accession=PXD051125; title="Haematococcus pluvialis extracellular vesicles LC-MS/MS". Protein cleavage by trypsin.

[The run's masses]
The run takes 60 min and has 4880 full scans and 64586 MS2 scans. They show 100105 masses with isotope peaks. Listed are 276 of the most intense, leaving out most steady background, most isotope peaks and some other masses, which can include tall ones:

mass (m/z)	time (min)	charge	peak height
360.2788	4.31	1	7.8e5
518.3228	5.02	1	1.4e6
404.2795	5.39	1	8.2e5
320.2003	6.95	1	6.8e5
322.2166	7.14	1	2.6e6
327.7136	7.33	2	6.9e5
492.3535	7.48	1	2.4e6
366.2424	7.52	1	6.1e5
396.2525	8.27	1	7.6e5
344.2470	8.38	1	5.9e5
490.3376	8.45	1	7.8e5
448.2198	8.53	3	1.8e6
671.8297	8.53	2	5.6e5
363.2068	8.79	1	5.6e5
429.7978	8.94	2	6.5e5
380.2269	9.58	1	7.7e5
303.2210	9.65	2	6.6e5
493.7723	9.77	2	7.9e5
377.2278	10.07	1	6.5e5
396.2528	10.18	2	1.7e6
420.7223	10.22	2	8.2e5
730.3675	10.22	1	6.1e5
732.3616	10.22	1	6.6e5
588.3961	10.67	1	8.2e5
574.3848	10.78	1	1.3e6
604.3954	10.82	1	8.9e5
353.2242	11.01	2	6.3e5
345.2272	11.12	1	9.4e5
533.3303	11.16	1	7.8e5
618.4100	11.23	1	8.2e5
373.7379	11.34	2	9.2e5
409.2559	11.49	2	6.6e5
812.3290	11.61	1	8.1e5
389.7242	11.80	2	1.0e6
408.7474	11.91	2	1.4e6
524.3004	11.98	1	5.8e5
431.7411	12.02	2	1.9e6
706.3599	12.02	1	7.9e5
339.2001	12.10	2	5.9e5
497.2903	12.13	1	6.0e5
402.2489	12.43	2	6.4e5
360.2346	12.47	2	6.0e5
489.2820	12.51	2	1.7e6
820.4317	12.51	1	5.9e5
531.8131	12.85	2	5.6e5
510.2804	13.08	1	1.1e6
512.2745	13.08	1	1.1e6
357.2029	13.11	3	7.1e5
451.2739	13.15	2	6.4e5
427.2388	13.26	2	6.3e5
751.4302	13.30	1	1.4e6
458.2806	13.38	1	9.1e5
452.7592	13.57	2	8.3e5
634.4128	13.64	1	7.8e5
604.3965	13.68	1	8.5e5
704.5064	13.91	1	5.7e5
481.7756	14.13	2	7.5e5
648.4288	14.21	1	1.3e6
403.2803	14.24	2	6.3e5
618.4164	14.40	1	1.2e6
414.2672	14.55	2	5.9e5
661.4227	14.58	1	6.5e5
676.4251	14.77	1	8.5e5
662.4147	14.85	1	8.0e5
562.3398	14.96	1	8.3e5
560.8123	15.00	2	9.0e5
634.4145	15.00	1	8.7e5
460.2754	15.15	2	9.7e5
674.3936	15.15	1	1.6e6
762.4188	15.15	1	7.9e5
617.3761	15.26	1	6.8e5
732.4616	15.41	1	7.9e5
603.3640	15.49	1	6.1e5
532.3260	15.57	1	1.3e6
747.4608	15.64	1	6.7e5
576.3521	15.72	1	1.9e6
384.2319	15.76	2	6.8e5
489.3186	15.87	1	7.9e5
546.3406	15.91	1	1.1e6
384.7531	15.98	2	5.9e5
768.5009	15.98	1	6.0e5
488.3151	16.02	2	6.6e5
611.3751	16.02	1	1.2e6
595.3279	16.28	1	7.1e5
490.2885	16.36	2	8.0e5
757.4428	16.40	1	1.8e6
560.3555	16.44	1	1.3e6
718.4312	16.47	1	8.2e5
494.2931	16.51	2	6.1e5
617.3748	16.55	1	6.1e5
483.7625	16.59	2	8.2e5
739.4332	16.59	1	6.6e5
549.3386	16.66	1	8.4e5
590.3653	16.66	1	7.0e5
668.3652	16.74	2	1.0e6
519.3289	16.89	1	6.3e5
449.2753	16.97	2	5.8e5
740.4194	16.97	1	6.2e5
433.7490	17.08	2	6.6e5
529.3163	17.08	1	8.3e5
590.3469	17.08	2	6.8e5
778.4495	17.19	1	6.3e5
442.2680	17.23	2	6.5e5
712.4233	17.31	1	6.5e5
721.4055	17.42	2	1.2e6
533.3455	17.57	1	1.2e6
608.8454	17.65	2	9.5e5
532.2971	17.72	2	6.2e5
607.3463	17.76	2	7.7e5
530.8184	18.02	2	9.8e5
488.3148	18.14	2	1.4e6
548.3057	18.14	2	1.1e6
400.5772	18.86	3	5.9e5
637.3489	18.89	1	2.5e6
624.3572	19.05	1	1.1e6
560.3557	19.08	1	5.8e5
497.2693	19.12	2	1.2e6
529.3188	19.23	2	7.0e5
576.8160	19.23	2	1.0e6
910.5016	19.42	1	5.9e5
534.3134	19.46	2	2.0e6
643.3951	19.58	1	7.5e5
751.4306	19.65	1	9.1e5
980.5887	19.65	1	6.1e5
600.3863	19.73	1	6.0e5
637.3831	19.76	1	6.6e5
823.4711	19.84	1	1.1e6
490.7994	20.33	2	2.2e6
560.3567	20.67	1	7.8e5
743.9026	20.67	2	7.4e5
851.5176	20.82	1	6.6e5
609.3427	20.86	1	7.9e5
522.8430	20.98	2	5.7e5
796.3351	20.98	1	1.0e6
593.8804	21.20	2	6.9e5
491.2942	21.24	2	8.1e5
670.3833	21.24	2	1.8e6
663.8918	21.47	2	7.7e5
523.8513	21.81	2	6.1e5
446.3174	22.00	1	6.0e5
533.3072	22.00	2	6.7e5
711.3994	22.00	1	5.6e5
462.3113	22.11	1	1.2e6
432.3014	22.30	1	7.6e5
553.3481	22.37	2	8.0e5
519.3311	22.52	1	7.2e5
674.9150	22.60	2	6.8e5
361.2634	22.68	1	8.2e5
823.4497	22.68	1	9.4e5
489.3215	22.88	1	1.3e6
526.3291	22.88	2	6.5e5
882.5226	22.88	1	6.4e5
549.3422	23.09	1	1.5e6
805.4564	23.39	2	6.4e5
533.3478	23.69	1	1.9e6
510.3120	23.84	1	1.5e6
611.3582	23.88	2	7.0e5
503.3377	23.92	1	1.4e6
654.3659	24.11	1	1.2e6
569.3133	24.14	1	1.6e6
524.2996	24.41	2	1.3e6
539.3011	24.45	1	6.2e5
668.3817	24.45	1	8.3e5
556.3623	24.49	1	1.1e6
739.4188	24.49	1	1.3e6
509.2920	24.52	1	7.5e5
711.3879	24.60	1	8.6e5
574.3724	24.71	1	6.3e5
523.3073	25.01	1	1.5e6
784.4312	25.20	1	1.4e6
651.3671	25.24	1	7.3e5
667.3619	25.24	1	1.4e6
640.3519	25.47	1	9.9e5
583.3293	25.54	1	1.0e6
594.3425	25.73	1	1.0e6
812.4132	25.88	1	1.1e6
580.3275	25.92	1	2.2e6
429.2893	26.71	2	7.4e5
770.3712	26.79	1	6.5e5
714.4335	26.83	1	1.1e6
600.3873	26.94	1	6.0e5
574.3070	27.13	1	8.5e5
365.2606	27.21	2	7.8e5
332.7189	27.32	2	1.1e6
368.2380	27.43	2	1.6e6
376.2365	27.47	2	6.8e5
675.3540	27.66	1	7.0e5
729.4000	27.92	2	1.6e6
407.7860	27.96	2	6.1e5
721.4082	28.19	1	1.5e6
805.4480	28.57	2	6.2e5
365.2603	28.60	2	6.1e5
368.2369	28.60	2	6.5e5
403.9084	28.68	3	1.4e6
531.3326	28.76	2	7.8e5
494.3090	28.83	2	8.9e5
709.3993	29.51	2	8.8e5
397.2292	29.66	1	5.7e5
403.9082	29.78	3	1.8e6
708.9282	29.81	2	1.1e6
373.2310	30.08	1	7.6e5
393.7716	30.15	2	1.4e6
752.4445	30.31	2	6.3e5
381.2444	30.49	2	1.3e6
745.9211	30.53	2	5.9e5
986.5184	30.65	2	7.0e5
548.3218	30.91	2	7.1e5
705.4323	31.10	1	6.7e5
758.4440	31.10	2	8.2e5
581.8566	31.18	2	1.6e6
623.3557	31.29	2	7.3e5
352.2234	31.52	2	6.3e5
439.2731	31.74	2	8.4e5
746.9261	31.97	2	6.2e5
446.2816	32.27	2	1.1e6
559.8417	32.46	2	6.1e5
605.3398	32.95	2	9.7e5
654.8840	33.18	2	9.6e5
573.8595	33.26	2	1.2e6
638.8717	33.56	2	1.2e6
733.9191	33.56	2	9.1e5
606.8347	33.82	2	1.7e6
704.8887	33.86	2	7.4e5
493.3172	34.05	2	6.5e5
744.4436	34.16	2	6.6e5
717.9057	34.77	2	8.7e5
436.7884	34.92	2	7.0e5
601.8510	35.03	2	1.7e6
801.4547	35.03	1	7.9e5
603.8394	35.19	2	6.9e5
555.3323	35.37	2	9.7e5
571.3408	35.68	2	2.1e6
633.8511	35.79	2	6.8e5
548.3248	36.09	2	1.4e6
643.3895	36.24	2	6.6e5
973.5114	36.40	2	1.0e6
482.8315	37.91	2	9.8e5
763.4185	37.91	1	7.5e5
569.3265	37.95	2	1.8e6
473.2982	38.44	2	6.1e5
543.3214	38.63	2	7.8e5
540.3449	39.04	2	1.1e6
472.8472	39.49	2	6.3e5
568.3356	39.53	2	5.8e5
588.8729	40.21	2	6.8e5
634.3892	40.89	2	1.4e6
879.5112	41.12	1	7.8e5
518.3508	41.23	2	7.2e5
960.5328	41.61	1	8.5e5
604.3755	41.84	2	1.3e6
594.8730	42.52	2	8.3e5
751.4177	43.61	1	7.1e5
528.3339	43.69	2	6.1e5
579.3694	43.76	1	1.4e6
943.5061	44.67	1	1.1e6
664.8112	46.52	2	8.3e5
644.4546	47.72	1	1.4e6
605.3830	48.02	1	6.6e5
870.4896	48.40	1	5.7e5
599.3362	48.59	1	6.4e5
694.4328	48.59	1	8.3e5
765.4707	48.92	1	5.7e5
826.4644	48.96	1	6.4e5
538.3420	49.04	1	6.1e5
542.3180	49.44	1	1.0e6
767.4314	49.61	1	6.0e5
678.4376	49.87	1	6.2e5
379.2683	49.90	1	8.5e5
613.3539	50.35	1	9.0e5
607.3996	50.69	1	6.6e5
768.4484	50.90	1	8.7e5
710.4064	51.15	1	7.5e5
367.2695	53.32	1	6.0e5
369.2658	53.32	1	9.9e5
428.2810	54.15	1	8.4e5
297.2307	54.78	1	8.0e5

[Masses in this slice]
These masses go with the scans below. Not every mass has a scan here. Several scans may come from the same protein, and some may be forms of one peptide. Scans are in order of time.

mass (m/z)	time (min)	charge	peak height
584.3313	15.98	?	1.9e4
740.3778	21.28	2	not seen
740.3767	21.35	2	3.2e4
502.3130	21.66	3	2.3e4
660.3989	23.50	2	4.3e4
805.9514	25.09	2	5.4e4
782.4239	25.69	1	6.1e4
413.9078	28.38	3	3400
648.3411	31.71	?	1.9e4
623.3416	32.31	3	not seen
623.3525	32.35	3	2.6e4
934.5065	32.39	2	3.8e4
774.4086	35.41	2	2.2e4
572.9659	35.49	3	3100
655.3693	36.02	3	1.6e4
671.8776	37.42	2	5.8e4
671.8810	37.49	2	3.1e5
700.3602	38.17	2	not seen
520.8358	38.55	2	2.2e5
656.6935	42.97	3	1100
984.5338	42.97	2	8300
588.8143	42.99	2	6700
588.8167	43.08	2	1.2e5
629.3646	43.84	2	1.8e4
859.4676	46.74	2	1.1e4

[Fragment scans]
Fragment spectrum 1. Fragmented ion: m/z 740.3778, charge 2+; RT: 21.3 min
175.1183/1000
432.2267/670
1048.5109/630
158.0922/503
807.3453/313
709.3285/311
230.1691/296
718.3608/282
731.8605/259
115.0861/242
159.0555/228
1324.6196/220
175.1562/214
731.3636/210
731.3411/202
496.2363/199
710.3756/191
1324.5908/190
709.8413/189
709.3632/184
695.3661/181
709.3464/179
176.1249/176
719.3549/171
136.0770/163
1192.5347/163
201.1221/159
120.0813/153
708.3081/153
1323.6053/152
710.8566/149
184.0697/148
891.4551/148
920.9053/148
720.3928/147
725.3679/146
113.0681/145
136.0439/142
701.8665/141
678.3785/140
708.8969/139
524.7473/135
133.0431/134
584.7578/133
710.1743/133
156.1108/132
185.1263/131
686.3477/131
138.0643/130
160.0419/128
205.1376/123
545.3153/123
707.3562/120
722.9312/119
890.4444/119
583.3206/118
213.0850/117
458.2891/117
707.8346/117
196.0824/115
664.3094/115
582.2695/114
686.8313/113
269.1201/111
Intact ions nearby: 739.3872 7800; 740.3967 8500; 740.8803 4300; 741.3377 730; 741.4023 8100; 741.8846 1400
Sequence: (tmt)-SDGTGC(cam)IAGGSIR
Reliability: secure
Peaks accounted for: 175.1183 is y1; 890.4444 is y9; 1048.5109 is y11; 582.2695 is y12^2; 432.2267 is b2; 807.3453 is b6; 1192.5347 is b11; 158.0922 is y1-NH3; 731.3636 is precursor-H2O^2; 731.8605 is precursor-NH3^2; 133.0431 is C(cam) immonium; 230.1691 is tag ion

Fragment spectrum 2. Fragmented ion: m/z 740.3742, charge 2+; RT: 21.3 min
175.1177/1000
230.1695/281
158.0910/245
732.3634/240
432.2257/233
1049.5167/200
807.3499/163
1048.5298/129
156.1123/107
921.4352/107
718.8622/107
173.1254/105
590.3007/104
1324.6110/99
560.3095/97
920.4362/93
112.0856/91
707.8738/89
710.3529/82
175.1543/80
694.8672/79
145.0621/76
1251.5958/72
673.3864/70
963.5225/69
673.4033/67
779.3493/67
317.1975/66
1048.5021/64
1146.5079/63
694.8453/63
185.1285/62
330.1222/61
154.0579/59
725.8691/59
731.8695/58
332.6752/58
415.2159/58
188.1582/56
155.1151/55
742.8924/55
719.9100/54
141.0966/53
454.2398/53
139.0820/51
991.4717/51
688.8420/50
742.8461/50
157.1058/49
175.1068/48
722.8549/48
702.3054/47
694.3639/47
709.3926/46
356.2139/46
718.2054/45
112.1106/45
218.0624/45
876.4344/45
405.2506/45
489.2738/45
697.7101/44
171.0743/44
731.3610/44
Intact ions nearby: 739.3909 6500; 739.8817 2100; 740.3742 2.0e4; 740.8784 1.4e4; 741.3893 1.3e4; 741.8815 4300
Same precursor as scan 1 and at about the same time. The peaks in common include that scan's b2, b6, y1 and y11.
Sequence: (tmt)-SDGTGC(cam)IAGGSIR
Reliability: secure
Peaks accounted for: 175.1177 is y1; 489.2738 is y5; 560.3095 is y6; 673.4033 is y7; 1048.5298 is y11; 317.1975 is b1; 432.2257 is b2; 590.3007 is b4; 807.3499 is b6; 920.4362 is b7; 991.4717 is b8; 1048.5021 is b9; 158.0910 is y1-NH3; 1146.5079 is y12-NH3; 731.3610 is precursor-H2O^2; 731.8695 is precursor-NH3^2; 145.0621 is GS internal; 185.1285 is IA internal; 112.0856 is R-NH3 immonium; 230.1695 is tag ion; 921.4352 is b7 iso1

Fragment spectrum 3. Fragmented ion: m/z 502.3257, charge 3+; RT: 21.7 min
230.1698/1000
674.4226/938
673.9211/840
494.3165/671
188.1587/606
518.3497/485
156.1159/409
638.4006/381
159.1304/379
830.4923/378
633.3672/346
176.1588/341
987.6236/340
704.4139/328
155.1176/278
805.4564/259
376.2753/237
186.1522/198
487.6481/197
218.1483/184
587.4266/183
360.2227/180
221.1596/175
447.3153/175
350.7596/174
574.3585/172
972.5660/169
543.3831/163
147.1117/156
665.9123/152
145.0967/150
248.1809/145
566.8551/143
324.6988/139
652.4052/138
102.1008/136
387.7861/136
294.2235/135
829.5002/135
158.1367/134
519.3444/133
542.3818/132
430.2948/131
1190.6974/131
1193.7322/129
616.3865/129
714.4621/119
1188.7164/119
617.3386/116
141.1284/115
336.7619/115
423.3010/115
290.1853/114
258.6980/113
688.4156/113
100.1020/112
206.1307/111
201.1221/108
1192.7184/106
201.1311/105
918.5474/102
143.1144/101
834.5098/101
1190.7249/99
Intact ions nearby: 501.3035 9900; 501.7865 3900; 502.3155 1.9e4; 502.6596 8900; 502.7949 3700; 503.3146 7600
Sequence: (tmt)-K(tmt)LTADAAK(tmt)
Reliability: secure
Peaks accounted for: 376.2753 is y1; 447.3153 is y2; 518.3497 is y3; 633.3672 is y4; 704.4139 is y5; 805.4564 is y6; 918.5474 is y7; 587.4266 is b1; 350.7596 is b2^2; 987.6236 is b5; 494.3165 is b5^2; 230.1698 is tag ion

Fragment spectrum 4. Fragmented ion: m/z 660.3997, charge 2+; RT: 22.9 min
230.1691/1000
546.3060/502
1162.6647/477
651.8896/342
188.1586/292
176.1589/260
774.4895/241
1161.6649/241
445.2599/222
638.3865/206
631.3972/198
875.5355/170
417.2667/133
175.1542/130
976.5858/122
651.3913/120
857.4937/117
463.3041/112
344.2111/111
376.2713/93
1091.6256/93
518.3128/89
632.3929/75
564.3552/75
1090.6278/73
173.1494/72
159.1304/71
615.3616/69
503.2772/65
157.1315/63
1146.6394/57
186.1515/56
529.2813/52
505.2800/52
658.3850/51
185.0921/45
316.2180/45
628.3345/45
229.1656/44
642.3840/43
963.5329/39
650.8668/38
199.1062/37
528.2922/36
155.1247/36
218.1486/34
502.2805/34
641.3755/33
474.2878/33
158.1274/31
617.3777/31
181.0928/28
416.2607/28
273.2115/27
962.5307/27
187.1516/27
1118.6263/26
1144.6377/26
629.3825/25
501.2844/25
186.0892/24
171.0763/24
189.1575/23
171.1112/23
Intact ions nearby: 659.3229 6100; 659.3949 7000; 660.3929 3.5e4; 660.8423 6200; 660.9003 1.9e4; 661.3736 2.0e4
Sequence: (tmt)-NTTLPTSK(tmt)
Reliability: secure
Peaks accounted for: 376.2713 is y1; 463.3041 is y2; 564.3552 is y3; 774.4895 is y5; 875.5355 is y6; 976.5858 is y7; 344.2111 is b1; 445.2599 is b2; 546.3060 is b3; 857.4937 is b6; 528.2922 is b3-H2O; 529.2813 is b3-NH3; 641.3755 is b4-H2O; 316.2180 is a1; 417.2667 is a2; 518.3128 is a3; 651.3913 is precursor-H2O^2; 651.8896 is precursor-NH3^2; 230.1691 is tag ion

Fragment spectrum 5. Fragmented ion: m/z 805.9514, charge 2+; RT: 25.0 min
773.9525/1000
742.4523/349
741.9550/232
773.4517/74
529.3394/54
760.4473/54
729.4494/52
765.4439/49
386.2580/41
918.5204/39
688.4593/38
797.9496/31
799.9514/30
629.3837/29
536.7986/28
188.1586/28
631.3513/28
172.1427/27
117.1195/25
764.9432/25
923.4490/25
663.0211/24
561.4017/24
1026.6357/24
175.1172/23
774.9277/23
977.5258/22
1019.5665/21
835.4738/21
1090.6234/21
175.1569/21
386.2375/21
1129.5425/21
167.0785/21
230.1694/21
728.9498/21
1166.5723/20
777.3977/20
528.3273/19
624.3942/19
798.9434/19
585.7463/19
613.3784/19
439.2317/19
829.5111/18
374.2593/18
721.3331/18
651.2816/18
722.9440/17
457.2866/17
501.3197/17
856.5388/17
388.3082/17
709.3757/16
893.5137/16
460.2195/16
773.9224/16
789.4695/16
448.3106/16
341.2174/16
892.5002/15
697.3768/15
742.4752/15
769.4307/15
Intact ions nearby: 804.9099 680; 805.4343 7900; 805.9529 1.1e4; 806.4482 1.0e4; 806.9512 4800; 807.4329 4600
Sequence: (tmt)-GVAATM(ox)M(ox)GALAK(tmt)
Reliability: probable
Peaks accounted for: 688.4593 is y5; 386.2580 is b2; 528.3273 is b4; 629.3837 is b5; 923.4490 is b7; 918.5204 is y7-CH4SO; 1019.5665 is y8-CH4SO; 773.9525 is precursor-CH4SO^2; 230.1694 is tag ion

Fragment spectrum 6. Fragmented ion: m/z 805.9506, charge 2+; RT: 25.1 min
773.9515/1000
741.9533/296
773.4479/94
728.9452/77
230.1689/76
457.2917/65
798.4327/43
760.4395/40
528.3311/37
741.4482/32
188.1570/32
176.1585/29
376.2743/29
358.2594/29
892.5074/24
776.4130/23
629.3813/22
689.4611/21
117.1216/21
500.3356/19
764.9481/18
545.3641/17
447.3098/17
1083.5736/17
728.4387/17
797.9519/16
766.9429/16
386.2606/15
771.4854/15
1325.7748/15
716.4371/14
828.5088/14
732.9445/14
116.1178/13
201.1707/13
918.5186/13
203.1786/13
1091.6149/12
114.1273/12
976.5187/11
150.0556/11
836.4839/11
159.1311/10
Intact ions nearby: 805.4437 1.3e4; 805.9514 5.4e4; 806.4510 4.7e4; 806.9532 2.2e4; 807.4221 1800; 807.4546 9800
The same precursor as scan 5 and at about the same time. Recurring here: that scan's b2, b4 and b5.
Sequence: (tmt)-GVAATM(ox)M(ox)GALAK(tmt)
Reliability: probable
Peaks accounted for: 376.2743 is y1; 447.3098 is y2; 1083.5736 is y8; 386.2606 is b2; 457.2917 is b3; 528.3311 is b4; 629.3813 is b5; 776.4130 is b6; 771.4854 is y6-CH4SO; 918.5186 is y7-CH4SO; 358.2594 is a2; 500.3356 is a4; 773.9515 is precursor-CH4SO^2; 230.1689 is tag ion

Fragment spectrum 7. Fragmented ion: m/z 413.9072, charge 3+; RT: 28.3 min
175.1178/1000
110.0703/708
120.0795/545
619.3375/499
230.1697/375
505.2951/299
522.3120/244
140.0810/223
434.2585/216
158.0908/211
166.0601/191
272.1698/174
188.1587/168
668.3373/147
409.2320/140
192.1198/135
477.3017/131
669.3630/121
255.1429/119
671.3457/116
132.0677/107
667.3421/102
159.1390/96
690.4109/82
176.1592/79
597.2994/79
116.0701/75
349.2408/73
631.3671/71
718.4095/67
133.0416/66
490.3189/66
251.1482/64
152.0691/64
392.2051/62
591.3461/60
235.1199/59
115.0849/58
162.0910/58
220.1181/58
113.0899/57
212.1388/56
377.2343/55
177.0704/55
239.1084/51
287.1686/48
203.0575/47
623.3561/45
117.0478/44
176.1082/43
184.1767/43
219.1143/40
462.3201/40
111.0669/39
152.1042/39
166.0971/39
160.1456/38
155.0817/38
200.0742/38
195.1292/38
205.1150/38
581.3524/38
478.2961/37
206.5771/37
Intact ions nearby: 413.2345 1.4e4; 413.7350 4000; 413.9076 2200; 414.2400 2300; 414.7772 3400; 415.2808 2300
Sequence: (tmt)-FGANVLHPR
Reliability: secure
Peaks accounted for: 175.1178 is y1; 272.1698 is y2; 409.2320 is y3; 205.1150 is y3^2; 522.3120 is y4; 377.2343 is b1; 434.2585 is b2; 505.2951 is b3; 619.3375 is b4; 718.4095 is b5; 158.0908 is y1-NH3; 255.1429 is y2-NH3; 392.2051 is y3-NH3; 349.2408 is a1; 477.3017 is a3; 591.3461 is a4; 690.4109 is a5; 235.1199 is HP internal; 251.1482 is LH internal; 110.0703 is H immonium; 120.0795 is F immonium; 230.1697 is tag ion

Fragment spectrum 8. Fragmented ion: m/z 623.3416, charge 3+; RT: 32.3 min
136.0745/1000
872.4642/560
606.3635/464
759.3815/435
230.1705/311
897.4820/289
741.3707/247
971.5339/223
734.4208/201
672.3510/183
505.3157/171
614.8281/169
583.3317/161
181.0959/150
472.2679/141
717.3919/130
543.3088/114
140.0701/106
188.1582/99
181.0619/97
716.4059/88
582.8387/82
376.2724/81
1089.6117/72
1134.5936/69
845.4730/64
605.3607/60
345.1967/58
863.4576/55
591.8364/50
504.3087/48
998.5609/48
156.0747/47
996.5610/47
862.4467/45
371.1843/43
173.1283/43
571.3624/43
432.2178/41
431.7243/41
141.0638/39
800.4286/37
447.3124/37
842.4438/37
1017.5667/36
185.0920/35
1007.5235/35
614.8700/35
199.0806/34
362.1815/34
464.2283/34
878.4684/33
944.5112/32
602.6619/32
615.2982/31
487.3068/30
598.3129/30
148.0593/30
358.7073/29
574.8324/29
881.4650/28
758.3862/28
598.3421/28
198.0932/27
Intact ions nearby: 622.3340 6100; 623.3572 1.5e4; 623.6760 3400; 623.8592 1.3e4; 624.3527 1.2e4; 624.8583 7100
Sequence: (tmt)-NQAESLVYQTEK(tmt)
Reliability: secure
Peaks accounted for: 376.2724 is y1; 505.3157 is y2; 606.3635 is y3; 734.4208 is y4; 897.4820 is y5; 996.5610 is y6; 472.2679 is b2; 543.3088 is b3; 672.3510 is b4; 759.3815 is b5; 872.4642 is b6; 971.5339 is b7; 1134.5936 is b8; 487.3068 is y2-H2O; 716.4059 is y4-H2O; 717.3919 is y4-NH3; 358.7073 is y4-H2O^2; 741.3707 is b5-H2O; 136.0745 is Y immonium; 230.1705 is tag ion

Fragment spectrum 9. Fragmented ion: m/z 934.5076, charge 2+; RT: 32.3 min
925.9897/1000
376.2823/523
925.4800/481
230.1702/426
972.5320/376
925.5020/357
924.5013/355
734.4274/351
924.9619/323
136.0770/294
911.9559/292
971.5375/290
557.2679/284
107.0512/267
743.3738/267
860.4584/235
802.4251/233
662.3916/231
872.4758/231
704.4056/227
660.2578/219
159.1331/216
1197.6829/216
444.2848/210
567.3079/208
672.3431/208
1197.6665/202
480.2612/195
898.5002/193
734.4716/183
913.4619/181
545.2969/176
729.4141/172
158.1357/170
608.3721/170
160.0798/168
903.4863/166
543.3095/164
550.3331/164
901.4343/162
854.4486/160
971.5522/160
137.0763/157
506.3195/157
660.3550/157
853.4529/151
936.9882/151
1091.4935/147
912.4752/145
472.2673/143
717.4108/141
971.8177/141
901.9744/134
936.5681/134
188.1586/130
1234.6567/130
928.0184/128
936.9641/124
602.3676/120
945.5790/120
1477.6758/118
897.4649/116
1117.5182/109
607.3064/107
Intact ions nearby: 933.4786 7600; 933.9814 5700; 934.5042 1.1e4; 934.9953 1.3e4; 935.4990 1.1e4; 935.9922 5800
Same neutral mass as scan 8, at another charge and at about the same time. Recurring here: that scan's b2, b3, b4, b6, b7, y1 and y4.
Sequence: (tmt)-NQAESLVYQTEK(tmt)
Reliability: secure
Peaks accounted for: 376.2823 is y1; 734.4274 is y4; 472.2673 is b2; 543.3095 is b3; 672.3431 is b4; 872.4758 is b6; 971.5375 is b7; 717.4108 is y4-NH3; 854.4486 is b6-H2O; 444.2848 is a2; 925.5020 is precursor-H2O^2; 925.9897 is precursor-NH3^2; 136.0770 is Y immonium; 230.1702 is tag ion

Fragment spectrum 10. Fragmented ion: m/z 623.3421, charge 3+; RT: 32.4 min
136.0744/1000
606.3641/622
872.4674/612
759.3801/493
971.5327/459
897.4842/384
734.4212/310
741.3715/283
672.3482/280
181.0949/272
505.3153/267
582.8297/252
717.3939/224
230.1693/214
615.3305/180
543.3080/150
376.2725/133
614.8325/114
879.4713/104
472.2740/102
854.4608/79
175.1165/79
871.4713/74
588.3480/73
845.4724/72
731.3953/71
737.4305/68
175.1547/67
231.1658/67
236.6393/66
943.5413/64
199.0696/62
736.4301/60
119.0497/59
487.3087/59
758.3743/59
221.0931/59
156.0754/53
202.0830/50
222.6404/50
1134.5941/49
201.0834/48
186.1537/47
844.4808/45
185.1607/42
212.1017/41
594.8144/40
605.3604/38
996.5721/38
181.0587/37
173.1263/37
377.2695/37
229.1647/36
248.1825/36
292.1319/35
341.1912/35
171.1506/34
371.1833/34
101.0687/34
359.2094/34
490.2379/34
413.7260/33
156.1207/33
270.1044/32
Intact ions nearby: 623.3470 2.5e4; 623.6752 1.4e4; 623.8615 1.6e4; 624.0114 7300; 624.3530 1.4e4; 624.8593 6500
The same precursor as scan 8 and at about the same time. The peaks in common include scan 8's b6, b7, b8, y1, y2, y3, y4 and y5.
Sequence: (tmt)-NQAESLVYQTEK(tmt)
Reliability: secure
Peaks accounted for: 376.2725 is y1; 505.3153 is y2; 606.3641 is y3; 734.4212 is y4; 897.4842 is y5; 472.2740 is b2; 543.3080 is b3; 672.3482 is b4; 759.3801 is b5; 872.4674 is b6; 971.5327 is b7; 1134.5941 is b8; 487.3087 is y2-H2O; 588.3480 is y3-H2O; 717.3939 is y4-NH3; 879.4713 is y5-H2O; 741.3715 is b5-H2O; 854.4608 is b6-H2O; 943.5413 is a7; 136.0744 is Y immonium; 230.1693 is tag ion

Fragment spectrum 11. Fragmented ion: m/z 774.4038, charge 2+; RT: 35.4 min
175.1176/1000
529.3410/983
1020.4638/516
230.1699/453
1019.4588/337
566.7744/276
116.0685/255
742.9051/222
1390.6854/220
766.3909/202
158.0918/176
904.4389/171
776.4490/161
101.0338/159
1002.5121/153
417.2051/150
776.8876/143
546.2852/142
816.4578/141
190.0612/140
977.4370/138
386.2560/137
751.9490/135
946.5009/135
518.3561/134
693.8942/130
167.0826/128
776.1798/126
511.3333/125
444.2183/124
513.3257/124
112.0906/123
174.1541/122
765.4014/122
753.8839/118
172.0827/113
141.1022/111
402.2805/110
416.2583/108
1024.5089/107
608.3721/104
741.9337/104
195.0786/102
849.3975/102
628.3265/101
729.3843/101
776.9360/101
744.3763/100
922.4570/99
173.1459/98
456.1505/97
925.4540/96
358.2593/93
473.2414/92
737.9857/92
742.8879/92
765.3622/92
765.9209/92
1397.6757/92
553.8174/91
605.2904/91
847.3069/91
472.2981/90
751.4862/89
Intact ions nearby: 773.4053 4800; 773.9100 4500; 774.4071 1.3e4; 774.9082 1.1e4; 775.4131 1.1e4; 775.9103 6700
Sequence: (tmt)-GVC(cam)GETADLLGAR
Reliability: secure
Peaks accounted for: 175.1176 is y1; 416.2583 is y4; 529.3410 is y5; 816.4578 is y8; 1002.5121 is y10; 386.2560 is b2; 546.2852 is b3; 904.4389 is b7; 1019.4588 is b8; 158.0918 is y1-NH3; 358.2593 is a2; 765.4014 is precursor-H2O^2; 230.1699 is tag ion

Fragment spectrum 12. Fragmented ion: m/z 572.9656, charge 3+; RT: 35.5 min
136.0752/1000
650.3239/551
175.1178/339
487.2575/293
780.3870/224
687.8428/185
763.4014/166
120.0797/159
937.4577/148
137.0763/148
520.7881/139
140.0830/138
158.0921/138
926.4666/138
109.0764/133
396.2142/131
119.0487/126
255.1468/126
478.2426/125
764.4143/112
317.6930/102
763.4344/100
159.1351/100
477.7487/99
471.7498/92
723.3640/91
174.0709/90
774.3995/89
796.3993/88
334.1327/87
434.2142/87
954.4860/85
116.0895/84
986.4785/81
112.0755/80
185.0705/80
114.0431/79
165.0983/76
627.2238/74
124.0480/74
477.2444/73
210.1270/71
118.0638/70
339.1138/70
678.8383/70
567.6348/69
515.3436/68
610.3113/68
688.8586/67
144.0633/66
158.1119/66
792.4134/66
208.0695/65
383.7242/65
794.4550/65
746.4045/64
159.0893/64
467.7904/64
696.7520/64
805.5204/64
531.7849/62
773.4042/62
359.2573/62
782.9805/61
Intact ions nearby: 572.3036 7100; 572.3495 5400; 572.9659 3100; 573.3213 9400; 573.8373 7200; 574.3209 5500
Sequence: (tmt)-RFEEYLYGSAPR
Reliability: secure
Peaks accounted for: 175.1178 is y1; 487.2575 is y5; 650.3239 is y6; 763.4014 is y7; 926.4666 is y8; 396.2142 is b4^2; 954.4860 is b5; 477.7487 is b5^2; 687.8428 is b9^2; 723.3640 is b10^2; 158.0921 is y1-NH3; 255.1468 is y2-NH3; 773.4042 is b4-H2O; 774.3995 is b4-NH3; 937.4577 is b5-NH3; 678.8383 is b9-H2O^2; 120.0797 is F immonium; 136.0752 is Y immonium

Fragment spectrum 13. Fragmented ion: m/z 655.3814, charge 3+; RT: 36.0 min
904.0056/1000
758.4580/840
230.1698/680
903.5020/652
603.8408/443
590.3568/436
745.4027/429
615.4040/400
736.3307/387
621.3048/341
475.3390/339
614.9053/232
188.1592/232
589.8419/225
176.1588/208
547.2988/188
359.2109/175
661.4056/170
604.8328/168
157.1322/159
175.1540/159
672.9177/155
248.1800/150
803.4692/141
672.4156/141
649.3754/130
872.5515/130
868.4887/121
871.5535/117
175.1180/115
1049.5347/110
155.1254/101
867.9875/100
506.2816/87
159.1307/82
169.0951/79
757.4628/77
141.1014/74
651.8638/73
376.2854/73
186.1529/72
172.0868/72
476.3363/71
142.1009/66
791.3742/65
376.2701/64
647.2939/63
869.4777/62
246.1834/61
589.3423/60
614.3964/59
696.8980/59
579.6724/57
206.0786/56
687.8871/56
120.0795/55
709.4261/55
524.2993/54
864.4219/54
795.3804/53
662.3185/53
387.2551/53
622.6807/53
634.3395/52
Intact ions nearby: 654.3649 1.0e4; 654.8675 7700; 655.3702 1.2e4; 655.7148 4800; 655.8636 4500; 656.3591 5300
Sequence: (tmt)-EFDDK(tmt)LPADVK(tmt)
Reliability: secure
Peaks accounted for: 376.2701 is y1; 475.3390 is y2; 661.4056 is y4; 758.4580 is y5; 871.5535 is y6; 614.9053 is y7^2; 672.4156 is y8^2; 803.4692 is y10^2; 359.2109 is b1; 506.2816 is b2; 621.3048 is b3; 736.3307 is b4; 547.2988 is b5^2; 603.8408 is b6^2; 687.8871 is b8^2; 745.4027 is b9^2; 649.3754 is precursor-H2O^3; 120.0795 is F immonium; 230.1698 is tag ion; 672.9177 is y8^2 iso1; 872.5515 is y6 iso1

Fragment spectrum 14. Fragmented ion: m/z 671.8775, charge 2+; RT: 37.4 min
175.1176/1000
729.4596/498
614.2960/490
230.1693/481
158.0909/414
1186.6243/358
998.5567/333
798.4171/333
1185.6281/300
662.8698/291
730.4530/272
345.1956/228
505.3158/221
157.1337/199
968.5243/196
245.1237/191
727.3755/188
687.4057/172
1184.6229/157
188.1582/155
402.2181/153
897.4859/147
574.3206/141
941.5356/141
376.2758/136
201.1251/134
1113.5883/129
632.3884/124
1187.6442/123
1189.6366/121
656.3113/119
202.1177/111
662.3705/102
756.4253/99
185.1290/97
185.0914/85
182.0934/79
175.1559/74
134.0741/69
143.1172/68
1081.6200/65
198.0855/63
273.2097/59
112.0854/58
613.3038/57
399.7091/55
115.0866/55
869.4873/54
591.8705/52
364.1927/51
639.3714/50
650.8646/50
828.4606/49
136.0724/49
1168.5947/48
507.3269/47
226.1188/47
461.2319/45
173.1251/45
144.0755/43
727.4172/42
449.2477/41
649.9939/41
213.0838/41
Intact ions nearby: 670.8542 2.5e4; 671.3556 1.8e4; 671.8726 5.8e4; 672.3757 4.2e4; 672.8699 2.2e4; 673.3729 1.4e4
Sequence: (tmt)-DGPDLAVALSR
Reliability: secure
Peaks accounted for: 175.1176 is y1; 729.4596 is y7; 941.5356 is y9; 998.5567 is y10; 345.1956 is b1; 402.2181 is b2; 614.2960 is b4; 727.3755 is b5; 798.4171 is b6; 897.4859 is b7; 968.5243 is b8; 1081.6200 is b9; 158.0909 is y1-NH3; 245.1237 is y2-NH3; 869.4873 is a7; 662.8698 is precursor-H2O^2; 157.1337 is LA-CO internal; 185.1290 is LA internal; 112.0854 is R-NH3 immonium; 230.1693 is tag ion

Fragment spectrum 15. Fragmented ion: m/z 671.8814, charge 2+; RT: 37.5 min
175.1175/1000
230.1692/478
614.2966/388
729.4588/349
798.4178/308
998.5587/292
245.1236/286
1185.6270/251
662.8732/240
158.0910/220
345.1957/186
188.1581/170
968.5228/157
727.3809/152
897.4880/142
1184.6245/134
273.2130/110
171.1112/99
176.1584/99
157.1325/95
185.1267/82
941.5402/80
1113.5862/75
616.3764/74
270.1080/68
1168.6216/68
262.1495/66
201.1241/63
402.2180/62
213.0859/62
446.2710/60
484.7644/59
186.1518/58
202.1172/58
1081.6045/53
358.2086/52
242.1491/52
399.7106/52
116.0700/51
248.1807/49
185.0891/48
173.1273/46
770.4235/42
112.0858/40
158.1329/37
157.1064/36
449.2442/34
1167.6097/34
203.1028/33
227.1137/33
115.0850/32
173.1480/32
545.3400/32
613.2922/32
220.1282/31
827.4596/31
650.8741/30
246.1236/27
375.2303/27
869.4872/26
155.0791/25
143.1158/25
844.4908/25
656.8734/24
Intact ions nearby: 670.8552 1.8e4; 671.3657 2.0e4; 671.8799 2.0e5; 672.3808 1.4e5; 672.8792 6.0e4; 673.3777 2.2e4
Same precursor as scan 14 and at about the same time. The peaks in common include that scan's b6, b7, b8, b9, y1, y7, y9 and y10.
Sequence: (tmt)-DGPDLAVALSR
Reliability: secure
Peaks accounted for: 175.1175 is y1; 262.1495 is y2; 375.2303 is y3; 446.2710 is y4; 545.3400 is y5; 616.3764 is y6; 729.4588 is y7; 844.4908 is y8; 941.5402 is y9; 998.5587 is y10; 345.1957 is b1; 402.2180 is b2; 614.2966 is b4; 727.3809 is b5; 798.4178 is b6; 897.4880 is b7; 968.5228 is b8; 1081.6045 is b9; 157.1064 is y1-H2O; 158.0910 is y1-NH3; 245.1236 is y2-NH3; 358.2086 is y3-NH3; 827.4596 is y8-NH3; 770.4235 is a6; 869.4872 is a7; 662.8732 is precursor-H2O^2; 143.1158 is AV-CO internal; 157.1325 is LA-CO internal; 171.1112 is AV internal; 173.1273 is LS-CO internal; 185.1267 is LA internal; 201.1241 is LS internal; 213.0859 is PD internal; 242.1491 is AVA internal; 270.1080 is GPD internal; 112.0858 is R-NH3 immonium; 230.1692 is tag ion

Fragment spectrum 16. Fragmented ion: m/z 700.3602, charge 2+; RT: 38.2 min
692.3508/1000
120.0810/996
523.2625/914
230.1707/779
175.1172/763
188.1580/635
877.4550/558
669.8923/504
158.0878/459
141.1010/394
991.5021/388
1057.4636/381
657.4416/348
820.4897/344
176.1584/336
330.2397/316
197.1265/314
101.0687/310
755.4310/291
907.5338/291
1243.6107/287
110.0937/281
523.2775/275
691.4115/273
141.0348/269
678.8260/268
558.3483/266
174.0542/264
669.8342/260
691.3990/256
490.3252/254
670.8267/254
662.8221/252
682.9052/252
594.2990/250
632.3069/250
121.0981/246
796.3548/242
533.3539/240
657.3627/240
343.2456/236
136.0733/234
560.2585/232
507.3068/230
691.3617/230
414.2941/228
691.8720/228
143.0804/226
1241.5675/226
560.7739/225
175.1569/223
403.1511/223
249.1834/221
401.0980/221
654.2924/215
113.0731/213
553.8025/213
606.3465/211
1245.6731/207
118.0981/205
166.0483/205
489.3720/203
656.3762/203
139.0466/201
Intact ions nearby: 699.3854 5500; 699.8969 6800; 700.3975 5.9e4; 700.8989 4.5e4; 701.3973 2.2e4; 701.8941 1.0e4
Sequence: (tmt)-LFNSADNFSR
Reliability: probable
Peaks accounted for: 175.1172 is y1; 523.2625 is y4; 796.3548 is y7; 1057.4636 is y9; 490.3252 is b2; 691.3990 is b4; 877.4550 is b6; 991.5021 is b7; 691.3617 is precursor-H2O^2; 120.0810 is F immonium; 230.1707 is tag ion

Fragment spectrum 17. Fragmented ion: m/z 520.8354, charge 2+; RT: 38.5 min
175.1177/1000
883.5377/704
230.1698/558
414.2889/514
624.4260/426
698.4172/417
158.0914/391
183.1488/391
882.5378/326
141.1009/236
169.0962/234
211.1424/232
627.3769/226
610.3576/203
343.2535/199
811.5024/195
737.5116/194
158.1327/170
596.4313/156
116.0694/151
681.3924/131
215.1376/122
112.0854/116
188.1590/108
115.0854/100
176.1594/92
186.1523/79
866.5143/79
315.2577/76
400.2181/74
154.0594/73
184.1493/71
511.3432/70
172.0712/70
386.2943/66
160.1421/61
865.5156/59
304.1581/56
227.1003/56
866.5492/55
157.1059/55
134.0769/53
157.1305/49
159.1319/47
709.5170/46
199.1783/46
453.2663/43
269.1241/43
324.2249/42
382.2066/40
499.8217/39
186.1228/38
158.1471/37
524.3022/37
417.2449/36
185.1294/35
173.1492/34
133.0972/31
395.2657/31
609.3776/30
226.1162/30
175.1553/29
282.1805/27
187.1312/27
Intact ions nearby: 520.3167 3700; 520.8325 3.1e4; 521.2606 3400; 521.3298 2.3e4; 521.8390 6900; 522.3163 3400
Sequence: (tmt)-IAPLLER
Reliability: probable
Peaks accounted for: 175.1177 is y1; 304.1581 is y2; 417.2449 is y3; 627.3769 is y5; 698.4172 is y6; 343.2535 is b1; 414.2889 is b2; 511.3432 is b3; 624.4260 is b4; 737.5116 is b5; 866.5492 is b6; 157.1059 is y1-H2O; 158.0914 is y1-NH3; 400.2181 is y3-NH3; 609.3776 is y5-H2O; 610.3576 is y5-NH3; 681.3924 is y6-NH3; 315.2577 is a1; 386.2943 is a2; 596.4313 is a4; 709.5170 is a5; 141.1009 is AP-CO internal; 169.0962 is AP internal; 183.1488 is PL-CO internal; 211.1424 is PL internal; 282.1805 is APL internal; 324.2249 is PLL internal; 395.2657 is APLL internal; 453.2663 is PLLE internal; 112.0854 is R-NH3 immonium; 230.1698 is tag ion

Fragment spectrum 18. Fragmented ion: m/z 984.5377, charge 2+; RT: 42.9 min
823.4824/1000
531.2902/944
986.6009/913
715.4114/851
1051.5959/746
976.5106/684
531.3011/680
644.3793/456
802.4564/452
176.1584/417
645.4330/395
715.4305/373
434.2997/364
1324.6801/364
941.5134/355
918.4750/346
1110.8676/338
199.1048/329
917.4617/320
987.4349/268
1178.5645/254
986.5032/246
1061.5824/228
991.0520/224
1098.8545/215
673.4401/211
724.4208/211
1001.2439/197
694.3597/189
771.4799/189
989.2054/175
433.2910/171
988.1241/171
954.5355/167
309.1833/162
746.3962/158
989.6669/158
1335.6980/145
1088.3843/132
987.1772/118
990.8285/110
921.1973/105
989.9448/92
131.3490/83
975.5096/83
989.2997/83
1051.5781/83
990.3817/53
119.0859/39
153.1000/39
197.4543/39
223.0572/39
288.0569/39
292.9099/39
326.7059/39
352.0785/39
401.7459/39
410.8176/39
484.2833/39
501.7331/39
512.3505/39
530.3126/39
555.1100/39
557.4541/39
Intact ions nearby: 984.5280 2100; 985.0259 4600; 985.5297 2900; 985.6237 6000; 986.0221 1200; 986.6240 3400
Sequence: (tmt)-VSDLASDVEVYQGK(tmt)
Reliability: secure
Peaks accounted for: 433.2910 is y2; 724.4208 is y4; 823.4824 is y5; 1051.5959 is y7; 1324.6801 is y10; 531.3011 is b3; 644.3793 is b4; 715.4114 is b5; 802.4564 is b6; 917.4617 is b7

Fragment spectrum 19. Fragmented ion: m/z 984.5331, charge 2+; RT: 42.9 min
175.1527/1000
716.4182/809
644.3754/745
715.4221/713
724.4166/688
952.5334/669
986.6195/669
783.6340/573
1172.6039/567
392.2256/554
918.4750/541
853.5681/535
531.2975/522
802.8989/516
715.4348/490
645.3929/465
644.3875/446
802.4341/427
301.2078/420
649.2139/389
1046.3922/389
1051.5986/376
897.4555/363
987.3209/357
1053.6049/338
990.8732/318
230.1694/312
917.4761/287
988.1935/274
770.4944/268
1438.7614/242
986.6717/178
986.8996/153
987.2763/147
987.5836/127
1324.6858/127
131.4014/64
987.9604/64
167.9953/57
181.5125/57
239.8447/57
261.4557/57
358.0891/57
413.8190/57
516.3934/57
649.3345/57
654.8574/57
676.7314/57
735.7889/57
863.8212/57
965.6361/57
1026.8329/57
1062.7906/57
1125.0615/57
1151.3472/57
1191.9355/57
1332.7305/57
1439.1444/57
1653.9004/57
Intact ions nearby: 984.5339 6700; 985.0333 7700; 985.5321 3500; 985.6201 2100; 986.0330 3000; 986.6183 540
The same precursor as scan 18 and at about the same time. The peaks in common include that scan's b3, b4, b5, b7, y4, y7 and y10.
Sequence: (tmt)-VSDLASDVEVYQGK(tmt)
Reliability: probable
Peaks accounted for: 724.4166 is y4; 952.5334 is y6; 1051.5986 is y7; 1324.6858 is y10; 531.2975 is b3; 644.3875 is b4; 715.4221 is b5; 917.4761 is b7; 230.1694 is tag ion

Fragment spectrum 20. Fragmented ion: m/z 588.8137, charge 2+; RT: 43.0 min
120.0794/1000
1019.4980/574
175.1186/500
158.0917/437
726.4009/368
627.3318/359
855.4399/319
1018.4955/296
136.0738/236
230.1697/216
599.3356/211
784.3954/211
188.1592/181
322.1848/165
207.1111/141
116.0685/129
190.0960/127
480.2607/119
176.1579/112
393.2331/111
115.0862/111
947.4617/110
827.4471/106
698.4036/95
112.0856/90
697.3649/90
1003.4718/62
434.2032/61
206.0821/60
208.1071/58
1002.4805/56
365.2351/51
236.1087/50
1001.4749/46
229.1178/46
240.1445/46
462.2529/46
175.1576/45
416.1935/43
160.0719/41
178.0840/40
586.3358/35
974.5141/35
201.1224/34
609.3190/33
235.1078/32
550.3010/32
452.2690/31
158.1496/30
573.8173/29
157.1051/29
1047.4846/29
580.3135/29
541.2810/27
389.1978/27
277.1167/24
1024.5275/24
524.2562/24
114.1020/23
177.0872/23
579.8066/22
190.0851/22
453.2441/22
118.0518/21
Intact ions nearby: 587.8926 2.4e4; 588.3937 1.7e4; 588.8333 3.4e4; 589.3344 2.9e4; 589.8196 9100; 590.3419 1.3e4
Sequence: (tmt)-YSFVEFR
Reliability: secure
Peaks accounted for: 175.1186 is y1; 322.1848 is y2; 550.3010 is y4; 697.3649 is y5; 784.3954 is y6; 393.2331 is b1; 480.2607 is b2; 627.3318 is b3; 726.4009 is b4; 855.4399 is b5; 158.0917 is y1-NH3; 434.2032 is y3-NH3; 462.2529 is b2-H2O; 609.3190 is b3-H2O; 365.2351 is a1; 452.2690 is a2; 599.3356 is a3; 698.4036 is a4; 827.4471 is a5; 579.8066 is precursor-H2O^2; 201.1224 is VE-CO internal; 207.1111 is SF-CO internal; 229.1178 is VE internal; 235.1078 is SF internal; 277.1167 is EF internal; 112.0856 is R-NH3 immonium; 120.0794 is F immonium; 136.0738 is Y immonium; 230.1697 is tag ion; 580.3135 is precursor-H2O^2 iso1

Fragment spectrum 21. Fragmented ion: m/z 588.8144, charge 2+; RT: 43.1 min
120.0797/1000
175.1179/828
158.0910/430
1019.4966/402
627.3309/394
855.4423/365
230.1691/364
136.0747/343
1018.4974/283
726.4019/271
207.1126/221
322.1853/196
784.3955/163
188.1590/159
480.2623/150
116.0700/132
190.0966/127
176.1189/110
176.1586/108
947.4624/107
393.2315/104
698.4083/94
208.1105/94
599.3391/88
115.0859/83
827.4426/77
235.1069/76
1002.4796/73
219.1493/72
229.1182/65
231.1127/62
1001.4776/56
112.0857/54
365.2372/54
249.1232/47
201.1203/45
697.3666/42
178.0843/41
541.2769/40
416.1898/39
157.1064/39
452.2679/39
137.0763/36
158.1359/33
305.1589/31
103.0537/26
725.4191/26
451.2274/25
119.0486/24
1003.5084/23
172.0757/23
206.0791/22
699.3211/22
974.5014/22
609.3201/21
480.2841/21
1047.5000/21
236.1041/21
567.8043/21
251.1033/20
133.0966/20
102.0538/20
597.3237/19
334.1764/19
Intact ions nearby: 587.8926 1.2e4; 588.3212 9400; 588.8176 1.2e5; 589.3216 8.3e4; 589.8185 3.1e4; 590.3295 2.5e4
Same precursor as scan 20 and at about the same time. Shared peaks include that scan's b2, b3, b4, b5, y1, y2, y5 and y6.
Sequence: (tmt)-YSFVEFR
Reliability: secure
Peaks accounted for: 175.1179 is y1; 322.1853 is y2; 451.2274 is y3; 697.3666 is y5; 784.3955 is y6; 393.2315 is b1; 480.2623 is b2; 627.3309 is b3; 726.4019 is b4; 855.4423 is b5; 157.1064 is y1-H2O; 158.0910 is y1-NH3; 305.1589 is y2-NH3; 609.3201 is b3-H2O; 365.2372 is a1; 452.2679 is a2; 599.3391 is a3; 698.4083 is a4; 827.4426 is a5; 201.1203 is VE-CO internal; 207.1126 is SF-CO internal; 229.1182 is VE internal; 235.1069 is SF internal; 334.1764 is SFV internal; 102.0538 is E immonium; 112.0857 is R-NH3 immonium; 120.0797 is F immonium; 136.0747 is Y immonium; 230.1691 is tag ion; 137.0763 is Y immonium iso1; 176.1189 is y1 iso1

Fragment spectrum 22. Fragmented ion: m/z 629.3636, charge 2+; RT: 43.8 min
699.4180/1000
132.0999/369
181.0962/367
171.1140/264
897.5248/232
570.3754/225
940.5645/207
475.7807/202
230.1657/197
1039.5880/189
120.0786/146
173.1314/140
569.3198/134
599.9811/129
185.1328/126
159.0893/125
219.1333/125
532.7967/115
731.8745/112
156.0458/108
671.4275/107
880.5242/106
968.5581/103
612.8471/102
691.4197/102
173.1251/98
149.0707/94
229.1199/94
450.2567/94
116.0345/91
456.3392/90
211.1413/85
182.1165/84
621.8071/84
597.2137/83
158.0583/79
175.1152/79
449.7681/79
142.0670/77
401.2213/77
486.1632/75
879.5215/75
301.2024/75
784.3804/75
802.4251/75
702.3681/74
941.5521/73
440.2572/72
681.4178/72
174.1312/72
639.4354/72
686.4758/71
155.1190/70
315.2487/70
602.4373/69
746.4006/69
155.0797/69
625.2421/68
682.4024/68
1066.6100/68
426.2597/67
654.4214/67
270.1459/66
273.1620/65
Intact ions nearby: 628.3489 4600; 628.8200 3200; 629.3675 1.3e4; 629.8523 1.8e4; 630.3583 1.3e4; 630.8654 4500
Sequence: (tmt)-IINEPTAASL
Reliability: secure
Peaks accounted for: 132.0999 is y1; 219.1333 is y2; 456.3392 is b2; 570.3754 is b3; 699.4180 is b4; 897.5248 is b6; 968.5581 is b7; 1039.5880 is b8; 784.3804 is y8-H2O; 681.4178 is b4-H2O; 682.4024 is b4-NH3; 879.5215 is b6-H2O; 671.4275 is a4; 940.5645 is a7

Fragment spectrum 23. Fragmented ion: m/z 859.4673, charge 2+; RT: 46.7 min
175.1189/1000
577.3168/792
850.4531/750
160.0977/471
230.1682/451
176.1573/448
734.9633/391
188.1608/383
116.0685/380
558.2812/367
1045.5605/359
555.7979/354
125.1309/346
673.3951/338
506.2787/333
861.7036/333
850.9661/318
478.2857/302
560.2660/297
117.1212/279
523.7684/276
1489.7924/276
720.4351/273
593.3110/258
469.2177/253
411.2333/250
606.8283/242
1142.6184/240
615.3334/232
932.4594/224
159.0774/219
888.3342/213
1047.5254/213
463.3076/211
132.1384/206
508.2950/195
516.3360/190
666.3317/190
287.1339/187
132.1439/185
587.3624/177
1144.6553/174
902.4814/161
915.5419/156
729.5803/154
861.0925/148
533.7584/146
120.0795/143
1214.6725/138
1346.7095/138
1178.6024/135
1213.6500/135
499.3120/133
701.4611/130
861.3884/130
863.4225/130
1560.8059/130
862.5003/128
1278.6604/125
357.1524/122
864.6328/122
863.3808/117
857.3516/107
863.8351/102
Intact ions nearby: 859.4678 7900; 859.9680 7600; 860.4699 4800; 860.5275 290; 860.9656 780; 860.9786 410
Sequence: (tmt)-EFAPEEISAQVLR
Reliability: secure
Peaks accounted for: 175.1189 is y1; 673.3951 is y6; 915.5419 is y8; 606.8283 is y11^2; 506.2787 is b2; 577.3168 is b3; 932.4594 is b6; 1045.5605 is b7; 478.2857 is a2; 850.4531 is precursor-H2O^2; 850.9661 is precursor-NH3^2; 287.1339 is SAQ internal; 120.0795 is F immonium; 230.1682 is tag ion

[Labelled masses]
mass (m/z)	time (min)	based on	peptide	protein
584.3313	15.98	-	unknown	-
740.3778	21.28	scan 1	(tmt)-SDGTGC(cam)IAGGSIR	S5 DRBM domain-containing protein (A0A699ZBD0)
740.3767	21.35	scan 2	(tmt)-SDGTGC(cam)IAGGSIR	S5 DRBM domain-containing protein (A0A699ZBD0)
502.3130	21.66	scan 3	(tmt)-K(tmt)LTADAAK(tmt)	Heat shock 70kDa protein (A0A699ZA23)
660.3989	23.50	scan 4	(tmt)-NTTLPTSK(tmt)	Heat shock 70kDa protein (A0A699ZA23)
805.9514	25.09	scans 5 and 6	(tmt)-GVAATM(ox)M(ox)GALAK(tmt)	Aspartokinase (A0A6A0AHF8)
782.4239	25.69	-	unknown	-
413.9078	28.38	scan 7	(tmt)-FGANVLHPR	Aspartokinase (A0A6A0AHF8)
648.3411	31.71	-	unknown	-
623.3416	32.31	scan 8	(tmt)-NQAESLVYQTEK(tmt)	Heat shock 70kDa protein (A0A699ZA23)
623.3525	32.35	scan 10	(tmt)-NQAESLVYQTEK(tmt)	Heat shock 70kDa protein (A0A699ZA23)
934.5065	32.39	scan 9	(tmt)-NQAESLVYQTEK(tmt)	Heat shock 70kDa protein (A0A699ZA23)
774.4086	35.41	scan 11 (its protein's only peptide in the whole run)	(tmt)-GVC(cam)GETADLLGAR	Protein kinase domain-containing protein (A0A699YJM2) (rests on one peptide)
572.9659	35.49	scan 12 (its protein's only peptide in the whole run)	(tmt)-RFEEYLYGSAPR	Sedoheptulose-1,7-bisphosphatase, chloroplastic (A0A699Z7J8) (rests on one peptide)
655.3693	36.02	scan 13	(tmt)-EFDDK(tmt)LPADVK(tmt)	Heat shock 70kDa protein (A0A699ZA23)
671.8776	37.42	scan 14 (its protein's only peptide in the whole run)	(tmt)-DGPDLAVALSR	Diacylglycerol kinase (A0A699ZH75) (rests on one peptide)
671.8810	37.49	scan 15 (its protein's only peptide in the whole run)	(tmt)-DGPDLAVALSR	Diacylglycerol kinase (A0A699ZH75) (rests on one peptide)
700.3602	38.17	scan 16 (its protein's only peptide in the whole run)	(tmt)-LFNSADNFSR	PLAT domain-containing protein (A0A699Y7C9) (rests on one peptide)
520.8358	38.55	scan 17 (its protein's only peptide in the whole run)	(tmt)-IAPLLER	TOG domain-containing protein (A0A6A0A5F8) (rests on one peptide)
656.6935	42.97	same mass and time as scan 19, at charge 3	(tmt)-VSDLASDVEVYQGK(tmt)	Aspartokinase (A0A6A0AHF8)
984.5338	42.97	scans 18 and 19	(tmt)-VSDLASDVEVYQGK(tmt)	Aspartokinase (A0A6A0AHF8)
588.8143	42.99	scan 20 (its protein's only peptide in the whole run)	(tmt)-YSFVEFR	Spindle assembly abnormal 6-like protein (A0A699ZPD9) (rests on one peptide)
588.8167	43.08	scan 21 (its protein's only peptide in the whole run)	(tmt)-YSFVEFR	Spindle assembly abnormal 6-like protein (A0A699ZPD9) (rests on one peptide)
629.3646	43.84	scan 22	(tmt)-IINEPTAASL	Heat shock 70kDa protein (A0A699ZA23)
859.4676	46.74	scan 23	(tmt)-EFAPEEISAQVLR	Heat shock 70kDa protein (A0A699ZA23)

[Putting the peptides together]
- Scans 3, 4, 8, 9, 10, 13, 22 and 23: 6 peptides of Heat shock 70kDa protein (HaLaN_12304, A0A699ZA23, Haematococcus lacustris). These scans cover residues 113-133, 172-181, 398-405, 520-531 and 535-545 of its 624 residues.
- Scans 5, 6, 7, 18 and 19: 3 peptides of Aspartokinase (HaLaN_30817, A0A6A0AHF8, Haematococcus lacustris). These scans cover residues 68-76, 103-116 and 224-235 of its 300 residues.